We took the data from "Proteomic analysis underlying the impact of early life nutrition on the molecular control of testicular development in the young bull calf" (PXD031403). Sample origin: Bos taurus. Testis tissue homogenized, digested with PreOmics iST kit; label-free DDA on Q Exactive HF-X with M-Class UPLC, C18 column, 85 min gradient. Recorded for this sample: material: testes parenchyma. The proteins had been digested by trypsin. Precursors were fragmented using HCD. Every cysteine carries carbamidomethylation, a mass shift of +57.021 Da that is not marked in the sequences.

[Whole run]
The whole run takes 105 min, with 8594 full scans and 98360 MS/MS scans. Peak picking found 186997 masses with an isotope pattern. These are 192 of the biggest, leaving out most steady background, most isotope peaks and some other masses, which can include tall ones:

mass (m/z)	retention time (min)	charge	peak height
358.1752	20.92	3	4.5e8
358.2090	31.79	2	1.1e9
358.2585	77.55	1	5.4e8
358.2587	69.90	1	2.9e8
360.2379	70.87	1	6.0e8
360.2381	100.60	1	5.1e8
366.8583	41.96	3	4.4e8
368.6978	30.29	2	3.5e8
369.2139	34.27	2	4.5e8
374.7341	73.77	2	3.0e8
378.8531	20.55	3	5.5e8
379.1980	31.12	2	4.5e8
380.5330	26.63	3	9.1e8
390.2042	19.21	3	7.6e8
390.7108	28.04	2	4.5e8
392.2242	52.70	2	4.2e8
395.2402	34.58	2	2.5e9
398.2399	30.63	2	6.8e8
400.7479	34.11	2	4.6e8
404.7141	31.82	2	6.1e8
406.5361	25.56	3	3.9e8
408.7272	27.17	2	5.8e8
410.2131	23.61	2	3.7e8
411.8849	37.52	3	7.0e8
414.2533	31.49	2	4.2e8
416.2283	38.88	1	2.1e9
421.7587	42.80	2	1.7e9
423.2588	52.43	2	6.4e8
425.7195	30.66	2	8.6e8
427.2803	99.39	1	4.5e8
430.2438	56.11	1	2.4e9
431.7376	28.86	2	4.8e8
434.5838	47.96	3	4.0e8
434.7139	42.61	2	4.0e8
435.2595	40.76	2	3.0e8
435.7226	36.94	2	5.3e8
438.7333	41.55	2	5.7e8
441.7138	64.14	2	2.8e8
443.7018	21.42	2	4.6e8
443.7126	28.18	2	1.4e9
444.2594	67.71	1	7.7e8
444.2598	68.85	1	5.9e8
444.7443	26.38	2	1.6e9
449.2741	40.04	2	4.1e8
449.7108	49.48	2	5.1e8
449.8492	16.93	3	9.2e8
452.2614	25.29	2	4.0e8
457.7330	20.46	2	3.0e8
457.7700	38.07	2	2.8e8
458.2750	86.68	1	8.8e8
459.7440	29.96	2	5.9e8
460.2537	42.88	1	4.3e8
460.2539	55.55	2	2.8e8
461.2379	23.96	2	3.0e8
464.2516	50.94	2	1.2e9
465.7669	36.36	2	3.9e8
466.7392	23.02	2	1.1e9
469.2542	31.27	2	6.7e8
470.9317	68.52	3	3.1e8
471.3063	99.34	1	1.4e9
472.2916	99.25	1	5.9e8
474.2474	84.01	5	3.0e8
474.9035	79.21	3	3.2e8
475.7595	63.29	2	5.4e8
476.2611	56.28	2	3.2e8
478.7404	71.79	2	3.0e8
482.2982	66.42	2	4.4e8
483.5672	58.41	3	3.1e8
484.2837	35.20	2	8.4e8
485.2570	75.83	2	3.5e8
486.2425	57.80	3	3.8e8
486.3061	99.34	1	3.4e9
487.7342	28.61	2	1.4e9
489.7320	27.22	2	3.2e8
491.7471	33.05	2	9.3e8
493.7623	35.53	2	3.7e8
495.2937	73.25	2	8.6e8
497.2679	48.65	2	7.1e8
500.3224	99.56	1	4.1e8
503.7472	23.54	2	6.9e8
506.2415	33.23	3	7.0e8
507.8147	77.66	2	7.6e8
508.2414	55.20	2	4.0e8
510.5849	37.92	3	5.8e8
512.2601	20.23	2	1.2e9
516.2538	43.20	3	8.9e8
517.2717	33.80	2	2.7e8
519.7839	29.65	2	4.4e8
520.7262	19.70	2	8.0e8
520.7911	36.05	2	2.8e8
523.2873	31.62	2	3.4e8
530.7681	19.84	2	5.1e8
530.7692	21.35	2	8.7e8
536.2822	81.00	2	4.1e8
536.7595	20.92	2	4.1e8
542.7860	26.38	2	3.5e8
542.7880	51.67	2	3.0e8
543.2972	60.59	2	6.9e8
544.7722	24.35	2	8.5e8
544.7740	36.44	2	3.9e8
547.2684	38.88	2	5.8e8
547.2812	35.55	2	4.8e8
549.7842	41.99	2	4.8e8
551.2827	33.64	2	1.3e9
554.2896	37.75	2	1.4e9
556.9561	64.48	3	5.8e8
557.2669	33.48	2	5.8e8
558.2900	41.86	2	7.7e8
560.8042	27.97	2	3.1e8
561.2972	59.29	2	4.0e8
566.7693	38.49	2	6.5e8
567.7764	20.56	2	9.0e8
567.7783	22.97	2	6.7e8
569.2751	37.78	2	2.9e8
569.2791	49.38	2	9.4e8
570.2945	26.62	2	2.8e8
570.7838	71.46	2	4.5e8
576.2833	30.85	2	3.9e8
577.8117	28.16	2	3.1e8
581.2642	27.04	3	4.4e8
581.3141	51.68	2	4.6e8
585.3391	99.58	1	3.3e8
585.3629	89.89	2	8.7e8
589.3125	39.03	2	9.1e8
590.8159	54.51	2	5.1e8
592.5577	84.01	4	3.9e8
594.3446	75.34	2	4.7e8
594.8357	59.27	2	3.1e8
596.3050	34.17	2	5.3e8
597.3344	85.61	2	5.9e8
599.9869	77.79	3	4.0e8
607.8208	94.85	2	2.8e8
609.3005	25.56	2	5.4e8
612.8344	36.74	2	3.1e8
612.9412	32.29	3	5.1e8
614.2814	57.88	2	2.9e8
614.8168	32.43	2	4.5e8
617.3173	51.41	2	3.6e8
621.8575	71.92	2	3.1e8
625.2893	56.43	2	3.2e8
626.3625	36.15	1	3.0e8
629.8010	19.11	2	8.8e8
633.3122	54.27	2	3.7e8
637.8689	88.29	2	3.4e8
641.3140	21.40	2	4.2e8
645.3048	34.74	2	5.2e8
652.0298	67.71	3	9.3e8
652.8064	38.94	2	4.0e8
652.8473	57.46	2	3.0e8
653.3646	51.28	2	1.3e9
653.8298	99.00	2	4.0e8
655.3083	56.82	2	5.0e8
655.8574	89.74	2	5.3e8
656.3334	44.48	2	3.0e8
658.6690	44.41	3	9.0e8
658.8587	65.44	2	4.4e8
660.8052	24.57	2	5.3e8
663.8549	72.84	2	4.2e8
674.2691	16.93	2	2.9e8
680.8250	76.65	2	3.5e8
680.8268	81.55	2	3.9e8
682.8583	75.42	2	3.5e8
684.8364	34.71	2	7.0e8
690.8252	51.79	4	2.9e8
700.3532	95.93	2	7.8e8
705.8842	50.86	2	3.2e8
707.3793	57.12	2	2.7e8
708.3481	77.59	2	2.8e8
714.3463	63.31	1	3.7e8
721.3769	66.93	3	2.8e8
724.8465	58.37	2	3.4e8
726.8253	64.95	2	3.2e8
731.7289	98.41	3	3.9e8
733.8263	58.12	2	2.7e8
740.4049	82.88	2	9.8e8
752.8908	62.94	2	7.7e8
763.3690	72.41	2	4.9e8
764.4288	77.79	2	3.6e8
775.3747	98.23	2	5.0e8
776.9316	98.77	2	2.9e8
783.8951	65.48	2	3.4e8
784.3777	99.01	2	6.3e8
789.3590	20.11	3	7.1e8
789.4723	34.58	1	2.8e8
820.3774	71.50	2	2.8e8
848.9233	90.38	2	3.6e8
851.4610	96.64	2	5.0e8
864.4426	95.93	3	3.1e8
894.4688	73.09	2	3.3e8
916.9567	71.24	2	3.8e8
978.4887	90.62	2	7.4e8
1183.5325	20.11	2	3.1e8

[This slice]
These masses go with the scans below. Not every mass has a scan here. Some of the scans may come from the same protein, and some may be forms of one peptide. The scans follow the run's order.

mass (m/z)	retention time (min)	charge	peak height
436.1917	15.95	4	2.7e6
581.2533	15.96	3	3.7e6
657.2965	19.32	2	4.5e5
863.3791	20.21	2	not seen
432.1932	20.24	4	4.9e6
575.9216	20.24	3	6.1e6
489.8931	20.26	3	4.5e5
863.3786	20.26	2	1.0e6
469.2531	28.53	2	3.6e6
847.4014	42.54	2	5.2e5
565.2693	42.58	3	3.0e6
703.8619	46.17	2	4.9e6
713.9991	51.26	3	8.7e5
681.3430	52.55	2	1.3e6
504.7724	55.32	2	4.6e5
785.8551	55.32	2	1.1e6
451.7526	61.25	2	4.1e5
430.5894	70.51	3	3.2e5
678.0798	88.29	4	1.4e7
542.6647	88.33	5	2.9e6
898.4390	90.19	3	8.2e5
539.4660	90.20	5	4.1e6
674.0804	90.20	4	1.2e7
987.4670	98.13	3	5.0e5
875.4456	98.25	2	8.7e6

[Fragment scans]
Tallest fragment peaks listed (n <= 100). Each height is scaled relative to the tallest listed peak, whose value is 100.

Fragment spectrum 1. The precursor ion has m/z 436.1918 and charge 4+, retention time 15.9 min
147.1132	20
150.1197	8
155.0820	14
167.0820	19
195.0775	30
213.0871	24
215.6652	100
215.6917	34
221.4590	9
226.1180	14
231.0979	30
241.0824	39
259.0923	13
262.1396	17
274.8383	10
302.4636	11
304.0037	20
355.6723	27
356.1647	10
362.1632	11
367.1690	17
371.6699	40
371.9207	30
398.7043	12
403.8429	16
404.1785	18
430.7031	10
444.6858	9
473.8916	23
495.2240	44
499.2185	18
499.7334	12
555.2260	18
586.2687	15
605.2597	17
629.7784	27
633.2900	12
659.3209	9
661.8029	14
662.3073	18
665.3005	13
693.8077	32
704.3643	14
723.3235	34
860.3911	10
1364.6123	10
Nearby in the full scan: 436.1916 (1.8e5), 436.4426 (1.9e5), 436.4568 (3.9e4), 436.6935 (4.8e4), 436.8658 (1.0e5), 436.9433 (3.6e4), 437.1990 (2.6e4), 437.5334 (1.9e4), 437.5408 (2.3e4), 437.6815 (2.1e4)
Possible sequences:
1) EEPGASSSHHGSM(+15.99)GLDK [0.99]
Identified fragments: 147.11: y1, 262.14: y2, 723.32: y7, 860.39: y8, 430.70: y8(2+), 362.16: y10(3+), 586.27: y11(2+), 629.78: y12(2+), 665.30: y13(2+), 693.81: y14(2+), 495.22: y15(3+), 371.67: y15(4+), 259.09: b2, 398.70: y8-CH4SO(2+), 241.08: b2-H2O, 231.10: a2, 226.12: int(PGA), 371.92: y15(4+)+i

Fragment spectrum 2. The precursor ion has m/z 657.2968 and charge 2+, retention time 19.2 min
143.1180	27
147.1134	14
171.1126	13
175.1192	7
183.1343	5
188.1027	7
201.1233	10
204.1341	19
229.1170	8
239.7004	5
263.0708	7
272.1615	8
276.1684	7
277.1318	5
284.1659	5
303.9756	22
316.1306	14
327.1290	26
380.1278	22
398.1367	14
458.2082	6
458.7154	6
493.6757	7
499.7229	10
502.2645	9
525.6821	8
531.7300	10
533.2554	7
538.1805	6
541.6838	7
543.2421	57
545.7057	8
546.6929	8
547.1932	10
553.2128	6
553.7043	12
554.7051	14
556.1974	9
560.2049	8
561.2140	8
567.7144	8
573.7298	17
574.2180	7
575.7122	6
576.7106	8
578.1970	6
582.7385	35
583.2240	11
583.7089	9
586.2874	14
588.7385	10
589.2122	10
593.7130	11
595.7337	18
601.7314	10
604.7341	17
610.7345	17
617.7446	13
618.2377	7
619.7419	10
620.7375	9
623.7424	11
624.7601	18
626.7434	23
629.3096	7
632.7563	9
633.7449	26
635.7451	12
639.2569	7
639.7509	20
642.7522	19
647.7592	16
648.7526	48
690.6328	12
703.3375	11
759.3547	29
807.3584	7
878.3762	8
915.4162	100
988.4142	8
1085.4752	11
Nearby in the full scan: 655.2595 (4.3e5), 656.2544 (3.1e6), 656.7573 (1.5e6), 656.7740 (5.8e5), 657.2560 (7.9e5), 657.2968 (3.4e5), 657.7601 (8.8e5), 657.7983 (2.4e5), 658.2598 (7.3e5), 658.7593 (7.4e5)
Possible sequences:
1) VEPGGDPEPDSSK [0.90]
Identified fragments: 147.11: y1, 533.26: y5, 759.35: y7, 988.41: y10, 1085.48: y11, 543.24: y11(2+), 229.12: b2, 878.38: b9, 201.12: a2

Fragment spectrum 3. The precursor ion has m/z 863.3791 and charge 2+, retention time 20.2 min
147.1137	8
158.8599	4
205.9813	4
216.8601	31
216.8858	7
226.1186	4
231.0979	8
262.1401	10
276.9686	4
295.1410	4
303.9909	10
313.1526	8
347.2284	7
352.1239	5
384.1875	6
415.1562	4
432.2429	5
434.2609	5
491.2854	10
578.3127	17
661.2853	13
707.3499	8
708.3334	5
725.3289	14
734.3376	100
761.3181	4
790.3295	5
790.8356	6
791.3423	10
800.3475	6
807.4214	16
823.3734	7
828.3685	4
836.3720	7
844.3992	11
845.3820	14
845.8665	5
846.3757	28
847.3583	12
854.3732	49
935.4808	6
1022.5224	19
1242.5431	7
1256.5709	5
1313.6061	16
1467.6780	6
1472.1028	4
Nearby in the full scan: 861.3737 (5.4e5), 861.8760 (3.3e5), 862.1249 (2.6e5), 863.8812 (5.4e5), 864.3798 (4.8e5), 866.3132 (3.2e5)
Compared with scan 1, this peptide measures about 15.99 Da lighter. The peaks in common include that scan's y1 and y2. Shifted by that mass: scan 1's y8 to 844.40.
Possible sequences:
1) EEPGASSSHHGSMGLDK [0.99]
Identified fragments: 147.11: y1, 262.14: y2, 432.24: y4, 707.35: y7, 844.40: y8, 1242.54: y12, 1313.61: y13, 1467.68: y15, 734.34: y15(2+), 790.33: b16(2+), 725.33: y15-H2O(2+), 231.10: a2, 854.37: prec-H2O(2+), 226.12: int(PGA), 313.15: int(PGAS), 790.84: b16(2+)+i, 791.34: b16(2+)+2i

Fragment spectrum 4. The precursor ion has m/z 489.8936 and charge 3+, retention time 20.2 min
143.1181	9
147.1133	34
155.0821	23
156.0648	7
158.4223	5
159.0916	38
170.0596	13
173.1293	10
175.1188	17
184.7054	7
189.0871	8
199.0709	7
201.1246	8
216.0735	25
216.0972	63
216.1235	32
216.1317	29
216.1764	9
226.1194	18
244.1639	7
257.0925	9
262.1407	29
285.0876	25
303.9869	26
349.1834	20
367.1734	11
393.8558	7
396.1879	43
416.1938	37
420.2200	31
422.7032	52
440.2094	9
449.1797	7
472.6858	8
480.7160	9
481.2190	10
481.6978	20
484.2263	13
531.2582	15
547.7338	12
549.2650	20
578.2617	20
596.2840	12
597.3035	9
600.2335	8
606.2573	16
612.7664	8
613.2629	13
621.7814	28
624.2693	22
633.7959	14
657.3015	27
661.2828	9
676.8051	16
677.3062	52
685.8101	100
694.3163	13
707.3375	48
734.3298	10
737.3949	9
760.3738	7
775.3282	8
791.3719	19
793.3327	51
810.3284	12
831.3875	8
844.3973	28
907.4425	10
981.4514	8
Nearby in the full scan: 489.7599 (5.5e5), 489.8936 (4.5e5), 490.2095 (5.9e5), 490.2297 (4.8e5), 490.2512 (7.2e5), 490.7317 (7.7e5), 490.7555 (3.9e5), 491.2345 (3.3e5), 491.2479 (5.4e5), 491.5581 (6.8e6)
Compared with scan 3, this peptide measures about 258.08 Da lighter. Shared peaks include scan 3's y1, y2, y7 and y8. Shifted by that mass, divided by the ion's charge: scan 3's b16(2+) to 661.28 (b14(2+) here).
Possible sequences:
1) PGASSSHHGSMGLDK [0.99]
Identified fragments: 147.11: y1, 262.14: y2, 707.34: y7, 844.40: y8, 422.70: y8(2+), 981.45: y9, 578.26: y11(2+), 621.78: y12(2+), 657.30: y13(2+), 685.81: y14(2+), 155.08: b2, 226.12: b3, 624.27: b7, 661.28: b14(2+), 612.77: y12-H2O(2+), 613.26: y12-NH3(2+), 676.81: y14-H2O(2+), 677.31: y14-NH3(2+), 606.26: b7-H2O, 484.23: prec-NH3(3+), 216.10: int(GAS)

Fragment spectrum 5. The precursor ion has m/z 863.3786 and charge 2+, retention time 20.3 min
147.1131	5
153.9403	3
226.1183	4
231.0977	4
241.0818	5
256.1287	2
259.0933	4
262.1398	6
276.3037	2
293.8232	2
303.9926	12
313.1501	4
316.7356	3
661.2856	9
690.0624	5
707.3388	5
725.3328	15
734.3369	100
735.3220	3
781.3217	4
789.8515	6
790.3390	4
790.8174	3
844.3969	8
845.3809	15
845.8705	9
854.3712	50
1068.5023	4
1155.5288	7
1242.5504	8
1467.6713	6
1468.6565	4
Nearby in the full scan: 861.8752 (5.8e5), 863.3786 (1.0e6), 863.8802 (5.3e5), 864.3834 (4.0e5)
The same precursor as scan 3 and at about the same time. Recurring here: that scan's b16(2+), y1, y2, y7, y8, y12, y15 and y15(2+).
Possible sequences:
1) EEPGASSSHHGSMGLDK [0.99]
Identified fragments: 147.11: y1, 262.14: y2, 707.34: y7, 844.40: y8, 1068.50: y10, 1155.53: y11, 1242.55: y12, 1467.67: y15, 734.34: y15(2+), 259.09: b2, 790.34: b16(2+), 725.33: y15-H2O(2+), 789.85: y16-H2O(2+), 241.08: b2-H2O, 781.32: b16-H2O(2+), 231.10: a2, 854.37: prec-H2O(2+), 226.12: int(PGA), 313.15: int(PGAS)

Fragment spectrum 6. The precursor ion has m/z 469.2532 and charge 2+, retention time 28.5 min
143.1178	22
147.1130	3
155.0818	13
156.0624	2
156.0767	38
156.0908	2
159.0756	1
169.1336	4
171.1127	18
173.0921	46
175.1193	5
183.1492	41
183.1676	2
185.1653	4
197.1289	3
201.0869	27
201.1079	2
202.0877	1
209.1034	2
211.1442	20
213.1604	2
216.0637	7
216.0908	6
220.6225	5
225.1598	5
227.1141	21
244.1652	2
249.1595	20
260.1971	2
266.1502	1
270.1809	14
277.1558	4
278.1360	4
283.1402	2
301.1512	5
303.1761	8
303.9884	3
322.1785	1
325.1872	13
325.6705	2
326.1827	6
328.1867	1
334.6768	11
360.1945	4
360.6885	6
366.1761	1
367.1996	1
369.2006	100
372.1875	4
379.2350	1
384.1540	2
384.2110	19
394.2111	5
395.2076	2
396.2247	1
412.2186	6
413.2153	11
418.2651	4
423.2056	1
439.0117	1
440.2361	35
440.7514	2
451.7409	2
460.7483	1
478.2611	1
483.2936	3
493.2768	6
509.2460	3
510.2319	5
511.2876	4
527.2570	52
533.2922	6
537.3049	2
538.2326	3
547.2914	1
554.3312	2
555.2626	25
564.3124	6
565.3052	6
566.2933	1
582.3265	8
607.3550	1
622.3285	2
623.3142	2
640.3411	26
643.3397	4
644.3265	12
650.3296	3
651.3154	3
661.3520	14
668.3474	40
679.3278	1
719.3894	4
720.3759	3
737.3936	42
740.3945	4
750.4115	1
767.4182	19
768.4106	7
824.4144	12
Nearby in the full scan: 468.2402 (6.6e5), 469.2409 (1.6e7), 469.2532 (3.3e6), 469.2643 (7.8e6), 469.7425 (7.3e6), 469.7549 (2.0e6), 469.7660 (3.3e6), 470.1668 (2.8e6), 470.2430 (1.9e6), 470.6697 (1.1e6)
Possible sequences:
1) LYQDGTLK [0.90]
Identified fragments: 147.11: y1, 260.20: y2, 418.27: y4, 533.29: y5, 661.35: y6, 824.41: y7, 277.16: b2, 643.34: y6-H2O, 644.33: y6-NH3, 249.16: a2
Likely co-fragmented peptide: AEPLNSVAH/2 at m/z 469.24, with 156.08: y1, 201.09: b2, 227.11: y2, 326.18: y3, 413.22: y4, 527.26: y5, 640.34: y6, 737.39: y7

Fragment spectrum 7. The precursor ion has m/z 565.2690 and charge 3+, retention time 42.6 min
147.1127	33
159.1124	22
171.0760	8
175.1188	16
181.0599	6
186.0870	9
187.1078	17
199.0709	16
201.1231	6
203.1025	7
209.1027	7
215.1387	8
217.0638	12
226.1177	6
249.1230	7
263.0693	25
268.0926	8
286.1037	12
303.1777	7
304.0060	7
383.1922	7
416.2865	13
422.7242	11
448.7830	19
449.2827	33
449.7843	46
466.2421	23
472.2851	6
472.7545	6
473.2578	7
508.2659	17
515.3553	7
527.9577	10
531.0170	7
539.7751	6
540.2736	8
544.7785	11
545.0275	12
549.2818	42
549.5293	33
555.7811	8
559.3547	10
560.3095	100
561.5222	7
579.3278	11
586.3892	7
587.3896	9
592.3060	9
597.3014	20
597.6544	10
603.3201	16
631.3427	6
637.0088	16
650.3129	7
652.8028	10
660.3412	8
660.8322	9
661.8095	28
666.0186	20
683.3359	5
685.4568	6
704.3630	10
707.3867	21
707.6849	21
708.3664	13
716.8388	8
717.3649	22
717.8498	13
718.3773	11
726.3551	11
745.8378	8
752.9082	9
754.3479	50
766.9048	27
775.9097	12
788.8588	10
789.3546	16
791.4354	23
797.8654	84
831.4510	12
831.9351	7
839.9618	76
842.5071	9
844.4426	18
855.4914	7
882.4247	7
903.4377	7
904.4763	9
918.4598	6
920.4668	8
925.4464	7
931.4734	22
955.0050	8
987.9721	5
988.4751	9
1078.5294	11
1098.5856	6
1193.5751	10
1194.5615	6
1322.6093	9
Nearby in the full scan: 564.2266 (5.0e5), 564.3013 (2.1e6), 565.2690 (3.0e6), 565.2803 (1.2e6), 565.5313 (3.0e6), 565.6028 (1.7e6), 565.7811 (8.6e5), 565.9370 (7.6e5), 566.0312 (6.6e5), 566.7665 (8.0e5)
Possible sequences:
1) VSGQEDFSHQLYQR [0.99]
Identified fragments: 175.12: y1, 303.18: y2, 466.24: y3, 579.33: y4, 707.39: y5, 844.44: y6, 422.72: y6(2+), 931.47: y7, 539.78: y8(2+), 1193.58: y9, 1322.61: y10, 661.81: y10(2+), 754.35: y12(2+), 797.87: y13(2+), 187.11: b2, 652.80: y10-H2O(2+), 716.84: y11-H2O(2+), 745.84: y12-NH3(2+), 788.86: y13-H2O(2+), 789.35: y13-NH3(2+), 226.12: b3-H2O, 159.11: a2, 540.27: y8(2+)+i

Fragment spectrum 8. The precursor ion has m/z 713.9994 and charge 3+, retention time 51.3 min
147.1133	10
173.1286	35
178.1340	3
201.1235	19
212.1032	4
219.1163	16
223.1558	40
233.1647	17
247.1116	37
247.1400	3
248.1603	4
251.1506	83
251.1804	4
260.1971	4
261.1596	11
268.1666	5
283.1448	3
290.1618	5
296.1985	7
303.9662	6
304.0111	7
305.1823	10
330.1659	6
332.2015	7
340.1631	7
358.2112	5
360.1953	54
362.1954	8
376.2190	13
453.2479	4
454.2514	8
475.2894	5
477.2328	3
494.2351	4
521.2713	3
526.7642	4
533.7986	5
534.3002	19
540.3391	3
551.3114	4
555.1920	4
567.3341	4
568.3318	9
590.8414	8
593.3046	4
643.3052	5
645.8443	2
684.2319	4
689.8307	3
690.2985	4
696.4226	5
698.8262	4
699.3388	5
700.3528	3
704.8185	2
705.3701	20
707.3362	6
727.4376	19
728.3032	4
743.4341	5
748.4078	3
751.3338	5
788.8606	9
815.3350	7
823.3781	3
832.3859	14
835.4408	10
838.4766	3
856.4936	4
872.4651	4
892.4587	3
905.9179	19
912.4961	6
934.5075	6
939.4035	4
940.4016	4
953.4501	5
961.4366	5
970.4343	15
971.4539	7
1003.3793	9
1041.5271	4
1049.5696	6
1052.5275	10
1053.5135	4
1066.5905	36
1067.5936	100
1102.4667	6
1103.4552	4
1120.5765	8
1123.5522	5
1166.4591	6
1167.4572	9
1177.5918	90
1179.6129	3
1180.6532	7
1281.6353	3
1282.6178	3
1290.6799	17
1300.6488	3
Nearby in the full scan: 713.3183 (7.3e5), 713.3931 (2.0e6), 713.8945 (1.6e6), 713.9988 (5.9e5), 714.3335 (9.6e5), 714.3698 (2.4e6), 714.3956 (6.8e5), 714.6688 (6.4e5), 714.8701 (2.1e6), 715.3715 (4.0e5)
Possible sequences:
1) SLEFSYQEDEPARETGPGK [0.99]
Identified fragments: 147.11: y1, 358.21: y4, 912.50: y9, 1041.53: y10, 521.27: y10(2+), 643.31: y12(2+), 707.34: y13(2+), 788.86: y14(2+), 832.39: y15(2+), 905.92: y16(2+), 970.43: y17(2+), 201.12: b2, 330.17: b3, 477.23: b4, 698.83: y13-NH3(2+), 823.38: y15-H2O(2+), 961.44: y17-H2O(2+), 173.13: a2
Likely co-fragmented peptide: HLGGEVSCLVAGTK/2 at m/z 714.37, with 248.16: y2, 251.15: b2, 305.18: y3, 376.22: y4, 475.29: y5, 494.24: b5, 593.30: b6, 748.41: y7, 835.44: y8, 934.51: y9, 953.45: b9, 1052.53: b10, 1123.55: b11, 1177.59: y12, 1281.64: b13, 1290.68: y13

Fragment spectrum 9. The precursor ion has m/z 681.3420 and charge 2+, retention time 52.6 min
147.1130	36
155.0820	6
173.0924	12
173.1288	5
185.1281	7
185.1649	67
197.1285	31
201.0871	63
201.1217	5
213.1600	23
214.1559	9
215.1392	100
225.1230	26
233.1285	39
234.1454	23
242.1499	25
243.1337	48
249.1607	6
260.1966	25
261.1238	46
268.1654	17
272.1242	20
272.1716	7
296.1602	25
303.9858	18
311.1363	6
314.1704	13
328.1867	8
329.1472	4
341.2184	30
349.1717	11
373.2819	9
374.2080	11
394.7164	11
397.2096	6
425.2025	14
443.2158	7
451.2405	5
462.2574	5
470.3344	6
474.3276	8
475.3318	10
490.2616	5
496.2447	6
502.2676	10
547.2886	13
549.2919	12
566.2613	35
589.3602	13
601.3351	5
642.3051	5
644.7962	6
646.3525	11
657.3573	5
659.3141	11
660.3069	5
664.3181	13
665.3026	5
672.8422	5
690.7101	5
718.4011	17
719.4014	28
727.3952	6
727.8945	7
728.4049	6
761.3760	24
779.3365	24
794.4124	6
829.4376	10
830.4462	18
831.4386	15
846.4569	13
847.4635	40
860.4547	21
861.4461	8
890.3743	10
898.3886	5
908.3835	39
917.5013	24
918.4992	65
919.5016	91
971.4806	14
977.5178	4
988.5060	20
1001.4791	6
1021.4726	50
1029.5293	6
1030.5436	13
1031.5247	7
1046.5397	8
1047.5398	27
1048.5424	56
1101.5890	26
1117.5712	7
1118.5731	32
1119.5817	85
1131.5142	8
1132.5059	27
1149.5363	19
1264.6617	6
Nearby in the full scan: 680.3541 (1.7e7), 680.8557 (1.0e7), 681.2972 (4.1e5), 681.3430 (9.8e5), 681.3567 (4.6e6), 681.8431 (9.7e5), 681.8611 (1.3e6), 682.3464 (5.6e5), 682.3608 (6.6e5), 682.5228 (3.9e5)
Possible sequences:
1) VIQLEDDSLDSK [0.99]
Identified fragments: 147.11: y1, 234.15: y2, 349.17: y3, 462.26: y4, 549.29: y5, 664.32: y6, 779.34: y7, 908.38: y8, 1021.47: y9, 1149.54: y10, 213.16: b2, 341.22: b3, 890.37: y8-H2O, 1131.51: y10-H2O, 1132.51: y10-NH3, 566.26: y10-H2O(2+), 185.16: a2
Likely co-fragmented peptide: ELAEAQEDTILK/2 at m/z 680.35, with 243.13: b2, 260.20: y2, 314.17: b3, 373.28: y3, 443.22: b4, 474.33: y4, 589.36: y5, 718.40: y6, 846.46: y7, 917.50: y8, 1046.54: y9, 1117.57: y10

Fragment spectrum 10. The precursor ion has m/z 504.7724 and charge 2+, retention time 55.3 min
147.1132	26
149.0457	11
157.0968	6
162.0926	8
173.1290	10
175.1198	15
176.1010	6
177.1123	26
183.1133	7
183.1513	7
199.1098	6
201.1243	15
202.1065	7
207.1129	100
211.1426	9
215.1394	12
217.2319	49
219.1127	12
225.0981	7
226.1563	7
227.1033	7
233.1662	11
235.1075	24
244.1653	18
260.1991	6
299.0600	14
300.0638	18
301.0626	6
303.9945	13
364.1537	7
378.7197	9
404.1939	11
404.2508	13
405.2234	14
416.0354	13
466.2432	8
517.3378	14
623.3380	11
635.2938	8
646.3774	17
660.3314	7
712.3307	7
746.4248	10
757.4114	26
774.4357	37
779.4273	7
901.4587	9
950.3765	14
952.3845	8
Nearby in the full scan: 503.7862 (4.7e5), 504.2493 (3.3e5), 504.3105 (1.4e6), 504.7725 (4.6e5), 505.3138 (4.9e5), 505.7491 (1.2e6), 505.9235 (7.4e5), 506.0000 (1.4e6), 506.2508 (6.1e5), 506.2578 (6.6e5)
Possible sequences:
1) SFQELSGLK [0.95]
Identified fragments: 147.11: y1, 260.20: y2, 404.25: y4, 517.34: y5, 646.38: y6, 774.44: y7, 235.11: b2, 757.41: y7-NH3, 378.72: y7-H2O(2+), 207.11: a2

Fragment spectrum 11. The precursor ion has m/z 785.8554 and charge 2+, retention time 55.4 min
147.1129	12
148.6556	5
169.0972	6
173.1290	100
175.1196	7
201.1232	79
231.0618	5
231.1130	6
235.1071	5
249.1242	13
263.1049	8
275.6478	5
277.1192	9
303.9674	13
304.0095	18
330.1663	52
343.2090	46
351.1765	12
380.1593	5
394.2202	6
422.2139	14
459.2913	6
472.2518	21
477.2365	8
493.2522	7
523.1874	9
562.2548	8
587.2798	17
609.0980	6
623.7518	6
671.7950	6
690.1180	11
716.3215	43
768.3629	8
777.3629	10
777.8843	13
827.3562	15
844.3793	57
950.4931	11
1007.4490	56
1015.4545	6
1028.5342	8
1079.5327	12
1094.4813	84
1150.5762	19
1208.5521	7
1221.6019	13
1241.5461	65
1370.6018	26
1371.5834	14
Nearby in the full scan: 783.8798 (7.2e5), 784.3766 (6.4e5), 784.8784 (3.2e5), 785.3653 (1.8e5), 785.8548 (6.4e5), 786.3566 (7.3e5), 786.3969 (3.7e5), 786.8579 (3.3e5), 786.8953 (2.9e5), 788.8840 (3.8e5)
Against scan 8, the neutral mass is about 569.28 Da lighter. Shared peaks include that scan's b2, b3 and b4. Moved by the same mass: that scan's y9 to 343.21 (y3 here), y10 to 472.25 (y4 here).
Possible sequences:
1) SLEFSYQEDEPAR [0.99]
Identified fragments: 175.12: y1, 343.21: y3, 472.25: y4, 587.28: y5, 716.32: y6, 844.38: y7, 1007.45: y8, 1094.48: y9, 1241.55: y10, 1370.60: y11, 201.12: b2, 330.17: b3, 477.24: b4, 827.36: y7-NH3, 173.13: a2, 169.10: int(PA), 235.11: int(FS), 249.12: int(EF-CO), 277.12: int(EF)

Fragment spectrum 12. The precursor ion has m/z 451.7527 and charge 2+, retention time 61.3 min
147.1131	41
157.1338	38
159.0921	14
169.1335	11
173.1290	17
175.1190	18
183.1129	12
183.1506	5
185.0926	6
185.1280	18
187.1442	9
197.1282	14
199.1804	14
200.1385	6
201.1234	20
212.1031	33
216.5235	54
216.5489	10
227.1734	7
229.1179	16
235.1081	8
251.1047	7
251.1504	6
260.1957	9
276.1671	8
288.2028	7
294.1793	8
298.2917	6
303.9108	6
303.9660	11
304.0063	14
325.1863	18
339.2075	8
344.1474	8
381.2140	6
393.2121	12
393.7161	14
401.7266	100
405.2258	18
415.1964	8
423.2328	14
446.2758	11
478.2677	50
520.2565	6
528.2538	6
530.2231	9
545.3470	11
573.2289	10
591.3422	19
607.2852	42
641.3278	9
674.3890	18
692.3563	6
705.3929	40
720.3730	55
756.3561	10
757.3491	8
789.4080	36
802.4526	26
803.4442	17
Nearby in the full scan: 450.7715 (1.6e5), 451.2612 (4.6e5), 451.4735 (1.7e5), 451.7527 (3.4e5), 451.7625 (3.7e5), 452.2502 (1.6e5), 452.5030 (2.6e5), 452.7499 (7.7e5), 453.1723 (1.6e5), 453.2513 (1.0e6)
Possible sequences:
1) LDEVWIK [0.99]
Identified fragments: 147.11: y1, 260.20: y2, 446.28: y3, 545.35: y4, 674.39: y5, 789.41: y6, 229.12: b2, 201.12: a2, 159.09: imm(W)

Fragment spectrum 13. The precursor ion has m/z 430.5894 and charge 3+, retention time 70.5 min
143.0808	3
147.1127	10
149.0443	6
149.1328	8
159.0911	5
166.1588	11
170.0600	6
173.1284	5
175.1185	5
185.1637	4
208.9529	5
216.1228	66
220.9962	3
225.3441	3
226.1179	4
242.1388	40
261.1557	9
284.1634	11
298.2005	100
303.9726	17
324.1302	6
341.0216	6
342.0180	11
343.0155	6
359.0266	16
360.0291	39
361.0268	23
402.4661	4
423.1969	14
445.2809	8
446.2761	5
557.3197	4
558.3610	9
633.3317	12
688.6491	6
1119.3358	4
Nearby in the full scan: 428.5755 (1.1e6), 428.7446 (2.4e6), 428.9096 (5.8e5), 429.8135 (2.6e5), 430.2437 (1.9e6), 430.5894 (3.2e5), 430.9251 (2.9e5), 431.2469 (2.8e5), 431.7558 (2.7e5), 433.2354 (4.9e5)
Possible sequences:
1) DAHVPIVLAINK [0.90]
Identified fragments: 147.11: y1, 261.16: y2, 445.28: y4, 558.36: y5, 324.13: b3, 423.20: b4, 633.33: b6

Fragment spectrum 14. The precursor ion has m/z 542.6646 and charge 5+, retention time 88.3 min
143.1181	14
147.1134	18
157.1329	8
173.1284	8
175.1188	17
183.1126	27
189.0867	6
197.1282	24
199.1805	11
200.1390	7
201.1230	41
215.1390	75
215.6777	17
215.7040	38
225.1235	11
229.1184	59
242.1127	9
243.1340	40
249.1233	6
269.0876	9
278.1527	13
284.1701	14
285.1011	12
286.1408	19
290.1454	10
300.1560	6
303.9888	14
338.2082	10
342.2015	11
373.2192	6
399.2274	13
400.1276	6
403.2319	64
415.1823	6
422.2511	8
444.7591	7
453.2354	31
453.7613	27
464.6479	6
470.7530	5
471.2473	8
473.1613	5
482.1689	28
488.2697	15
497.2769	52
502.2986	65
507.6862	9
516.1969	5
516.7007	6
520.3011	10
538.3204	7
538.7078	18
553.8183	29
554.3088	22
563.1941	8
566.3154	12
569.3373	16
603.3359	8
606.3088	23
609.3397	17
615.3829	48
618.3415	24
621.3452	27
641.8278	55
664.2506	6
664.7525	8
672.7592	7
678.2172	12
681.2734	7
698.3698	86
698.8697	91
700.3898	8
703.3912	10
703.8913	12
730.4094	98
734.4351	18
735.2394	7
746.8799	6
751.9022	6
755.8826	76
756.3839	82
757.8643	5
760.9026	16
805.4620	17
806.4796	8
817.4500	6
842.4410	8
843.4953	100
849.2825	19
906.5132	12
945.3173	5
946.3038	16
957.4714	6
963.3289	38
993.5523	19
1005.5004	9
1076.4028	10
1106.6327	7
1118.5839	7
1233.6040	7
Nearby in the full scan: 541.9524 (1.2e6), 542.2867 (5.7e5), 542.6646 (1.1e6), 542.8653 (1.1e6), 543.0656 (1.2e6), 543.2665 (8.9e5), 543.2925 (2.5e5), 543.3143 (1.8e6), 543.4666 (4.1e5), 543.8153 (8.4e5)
Possible sequences:
1) M(+15.99)HDYDGNNLLDGLELSTAITHVHK [0.99]
Identified fragments: 147.11: y1, 284.17: y2, 520.30: y4, 621.35: y5, 734.44: y6, 805.46: y7, 403.23: y7(2+), 906.51: y8, 453.76: y8(2+), 993.55: y9, 497.28: y9(2+), 1106.63: y10, 553.82: y10(2+), 618.34: y11(2+), 703.39: y13(2+), 760.90: y14(2+), 817.45: y15(2+), 285.10: b2, 400.13: b3, 563.19: b4, 678.22: b5, 735.24: b6, 849.28: b7, 963.33: b8, 482.17: b8(2+), 1076.40: b9, 538.71: b9(2+), 681.27: b12(2+), 603.34: y5-H2O, 444.76: y8-H2O(2+), 488.27: y9-H2O(2+), 609.34: y11-H2O(2+), 751.90: y14-H2O(2+), 945.32: b8-H2O, 946.30: b8-NH3, 473.16: b8-H2O(2+), 672.76: b12-NH3(2+), 286.14: int(LDG), 300.16: int(GLE), 342.20: int(LLD), 415.18: int(DGLE), 703.89: y13(2+)+i
Likely co-fragmented peptide: EIIDLVLDR/2 at m/z 543.31, with 175.12: y1, 243.13: b2, 290.15: y2, 471.25: b4, 502.30: y4, 615.38: y5, 730.41: y6, 843.50: y7

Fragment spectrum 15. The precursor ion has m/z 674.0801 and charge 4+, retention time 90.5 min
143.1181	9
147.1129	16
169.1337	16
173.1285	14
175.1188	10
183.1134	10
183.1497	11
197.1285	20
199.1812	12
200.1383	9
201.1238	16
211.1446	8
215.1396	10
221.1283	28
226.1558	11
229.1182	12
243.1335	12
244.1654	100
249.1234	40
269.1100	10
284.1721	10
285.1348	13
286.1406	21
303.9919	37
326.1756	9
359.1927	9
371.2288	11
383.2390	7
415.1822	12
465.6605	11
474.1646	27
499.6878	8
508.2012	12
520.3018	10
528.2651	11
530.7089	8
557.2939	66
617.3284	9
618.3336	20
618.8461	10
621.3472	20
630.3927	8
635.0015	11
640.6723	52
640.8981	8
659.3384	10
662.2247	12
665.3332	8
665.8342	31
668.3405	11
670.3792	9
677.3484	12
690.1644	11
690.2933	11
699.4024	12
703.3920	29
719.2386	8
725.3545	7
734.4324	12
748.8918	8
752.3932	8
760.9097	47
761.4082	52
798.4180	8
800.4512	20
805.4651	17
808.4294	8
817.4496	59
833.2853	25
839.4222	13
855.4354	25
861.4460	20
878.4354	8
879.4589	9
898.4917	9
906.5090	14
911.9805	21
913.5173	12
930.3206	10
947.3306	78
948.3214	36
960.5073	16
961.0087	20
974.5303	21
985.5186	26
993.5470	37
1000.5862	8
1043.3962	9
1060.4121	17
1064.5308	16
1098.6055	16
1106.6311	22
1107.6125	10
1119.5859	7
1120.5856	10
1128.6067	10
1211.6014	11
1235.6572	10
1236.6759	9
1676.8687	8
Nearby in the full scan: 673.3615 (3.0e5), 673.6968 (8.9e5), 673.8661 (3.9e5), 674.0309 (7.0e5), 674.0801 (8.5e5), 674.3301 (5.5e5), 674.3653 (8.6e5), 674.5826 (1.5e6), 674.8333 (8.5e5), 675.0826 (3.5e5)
Compared with scan 14, the neutral mass is about 16.00 Da lighter. The peaks in common include scan 14's y7, y8, y9, y10, y11(2+), y13(2+), y14(2+) and y15(2+). Shifted by that mass: scan 14's b2 to 269.11, b5 to 662.22, b6 to 719.24, b7 to 833.29, b8 to 947.33.
Possible sequences:
1) MHDYDGNNLLDGLELSTAITHVHK [0.99]
Identified fragments: 147.11: y1, 284.17: y2, 383.24: y3, 520.30: y4, 621.35: y5, 734.43: y6, 805.47: y7, 906.51: y8, 993.55: y9, 1106.63: y10, 1235.66: y11, 618.33: y11(2+), 703.39: y13(2+), 760.91: y14(2+), 817.45: y15(2+), 269.11: b2, 662.22: b5, 719.24: b6, 833.29: b7, 947.33: b8, 474.16: b8(2+), 1060.41: b9, 530.71: b9(2+), 752.39: y14-NH3(2+), 808.43: y15-H2O(2+), 930.32: b8-NH3, 465.66: b8-NH3(2+), 1043.40: b9-NH3, 286.14: int(LDG), 415.18: int(DGLE), 761.41: y14(2+)+i

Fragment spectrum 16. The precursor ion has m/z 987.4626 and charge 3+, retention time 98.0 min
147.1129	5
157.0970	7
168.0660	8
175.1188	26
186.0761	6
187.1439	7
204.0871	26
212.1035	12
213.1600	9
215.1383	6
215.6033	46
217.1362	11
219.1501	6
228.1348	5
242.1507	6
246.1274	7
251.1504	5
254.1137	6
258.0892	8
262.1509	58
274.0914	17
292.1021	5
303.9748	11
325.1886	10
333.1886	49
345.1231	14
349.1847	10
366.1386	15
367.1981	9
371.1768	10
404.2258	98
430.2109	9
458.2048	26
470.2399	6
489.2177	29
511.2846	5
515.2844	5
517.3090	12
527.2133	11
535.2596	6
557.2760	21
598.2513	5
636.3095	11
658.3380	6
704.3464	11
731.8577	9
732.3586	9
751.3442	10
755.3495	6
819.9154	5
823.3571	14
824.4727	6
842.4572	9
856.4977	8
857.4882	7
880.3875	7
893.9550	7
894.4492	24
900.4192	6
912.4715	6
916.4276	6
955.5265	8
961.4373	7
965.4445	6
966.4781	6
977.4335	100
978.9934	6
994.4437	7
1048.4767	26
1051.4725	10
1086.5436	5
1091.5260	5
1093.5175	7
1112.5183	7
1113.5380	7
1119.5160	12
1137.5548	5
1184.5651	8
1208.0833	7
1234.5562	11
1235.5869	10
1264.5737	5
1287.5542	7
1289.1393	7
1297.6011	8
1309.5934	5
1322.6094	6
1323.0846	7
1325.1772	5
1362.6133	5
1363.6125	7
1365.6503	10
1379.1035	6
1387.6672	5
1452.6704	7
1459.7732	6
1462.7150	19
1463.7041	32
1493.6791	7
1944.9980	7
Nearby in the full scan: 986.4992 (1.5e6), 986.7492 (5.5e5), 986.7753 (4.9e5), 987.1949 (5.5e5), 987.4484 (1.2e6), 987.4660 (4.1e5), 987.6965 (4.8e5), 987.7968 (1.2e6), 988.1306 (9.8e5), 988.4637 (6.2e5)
Possible sequences:
1) GLAESSLALLMDNPGEQDAAPEDTWSSR [0.99]
Identified fragments: 175.12: y1, 262.15: y2, 349.18: y3, 535.26: y4, 636.31: y5, 751.34: y6, 880.39: y7, 977.43: y8, 489.22: y8(2+), 1048.48: y9, 1119.52: y10, 1234.56: y11, 1362.61: y12, 823.36: y15(2+), 242.15: b3, 658.34: b7, 842.46: b9, 527.21: int(PGEQD), 598.25: int(PGEQDA), 1363.61: y12+i

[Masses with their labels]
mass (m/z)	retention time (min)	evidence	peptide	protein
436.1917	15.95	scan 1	EEPGASSSHHGSM(+15.99)GLDK	MCFD2
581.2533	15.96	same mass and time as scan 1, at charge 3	EEPGASSSHHGSM(+15.99)GLDK	MCFD2
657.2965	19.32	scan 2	VEPGGDPEPDSSK	ARHGAP31
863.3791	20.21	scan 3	EEPGASSSHHGSMGLDK	MCFD2
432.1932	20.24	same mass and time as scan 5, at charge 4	EEPGASSSHHGSMGLDK	MCFD2
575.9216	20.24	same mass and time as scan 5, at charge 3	EEPGASSSHHGSMGLDK	MCFD2
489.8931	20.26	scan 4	PGASSSHHGSMGLDK	MCFD2
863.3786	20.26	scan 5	EEPGASSSHHGSMGLDK	MCFD2
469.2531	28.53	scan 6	LYQDGTLK	ANGEL1
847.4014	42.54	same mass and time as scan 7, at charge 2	VSGQEDFSHQLYQR	ANGEL1
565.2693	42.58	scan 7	VSGQEDFSHQLYQR	ANGEL1
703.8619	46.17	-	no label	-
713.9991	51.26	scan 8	SLEFSYQEDEPARETGPGK	PXDN
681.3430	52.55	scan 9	VIQLEDDSLDSK	WDR44
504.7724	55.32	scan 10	SFQELSGLK	ARHGAP31
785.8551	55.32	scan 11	SLEFSYQEDEPAR	PXDN
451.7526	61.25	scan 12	LDEVWIK	MTIF2
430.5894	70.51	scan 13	DAHVPIVLAINK	MTIF2
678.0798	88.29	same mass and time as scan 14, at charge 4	M(+15.99)HDYDGNNLLDGLELSTAITHVHK	MCFD2
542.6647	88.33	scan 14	M(+15.99)HDYDGNNLLDGLELSTAITHVHK	MCFD2
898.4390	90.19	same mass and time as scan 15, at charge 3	MHDYDGNNLLDGLELSTAITHVHK	MCFD2
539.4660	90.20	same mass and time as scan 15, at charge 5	MHDYDGNNLLDGLELSTAITHVHK	MCFD2
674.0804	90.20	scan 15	MHDYDGNNLLDGLELSTAITHVHK	MCFD2
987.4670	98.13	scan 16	GLAESSLALLMDNPGEQDAAPEDTWSSR	ANGEL1
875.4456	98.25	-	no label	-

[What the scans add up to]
- Scans 1, 3, 4, 5, 14 and 15: 3 peptides of Multiple coagulation factor deficiency 2, ER cargo receptor complex subunit (MCFD2, A0A3Q1MFL2). These scans cover residues 193-209 and 245-268 of its 311 residues.
- Scans 2 and 10: 2 peptides of Rho GTPase activating protein 31 (ARHGAP31, A0A3Q1MUB3). These scans cover residues 1013-1021 and 1064-1076 of its 1451 residues.
- Scans 6, 7 and 16: 3 peptides of Protein angel homolog 1 (ANGEL1, E1B8C9). These scans cover residues 85-112, 458-471 and 618-625 of its 667 residues.
- Scans 8 and 11: 2 peptides of Lactoperoxidase (PXDN, A0A3Q1LMN6). These scans cover residues 1334-1352 of its 1475 residues.
- Scans 12 and 13: 2 peptides of Translation initiation factor IF-2, mitochondrial (MTIF2, P46198). These scans cover residues 133-139 and 278-289 of its 727 residues.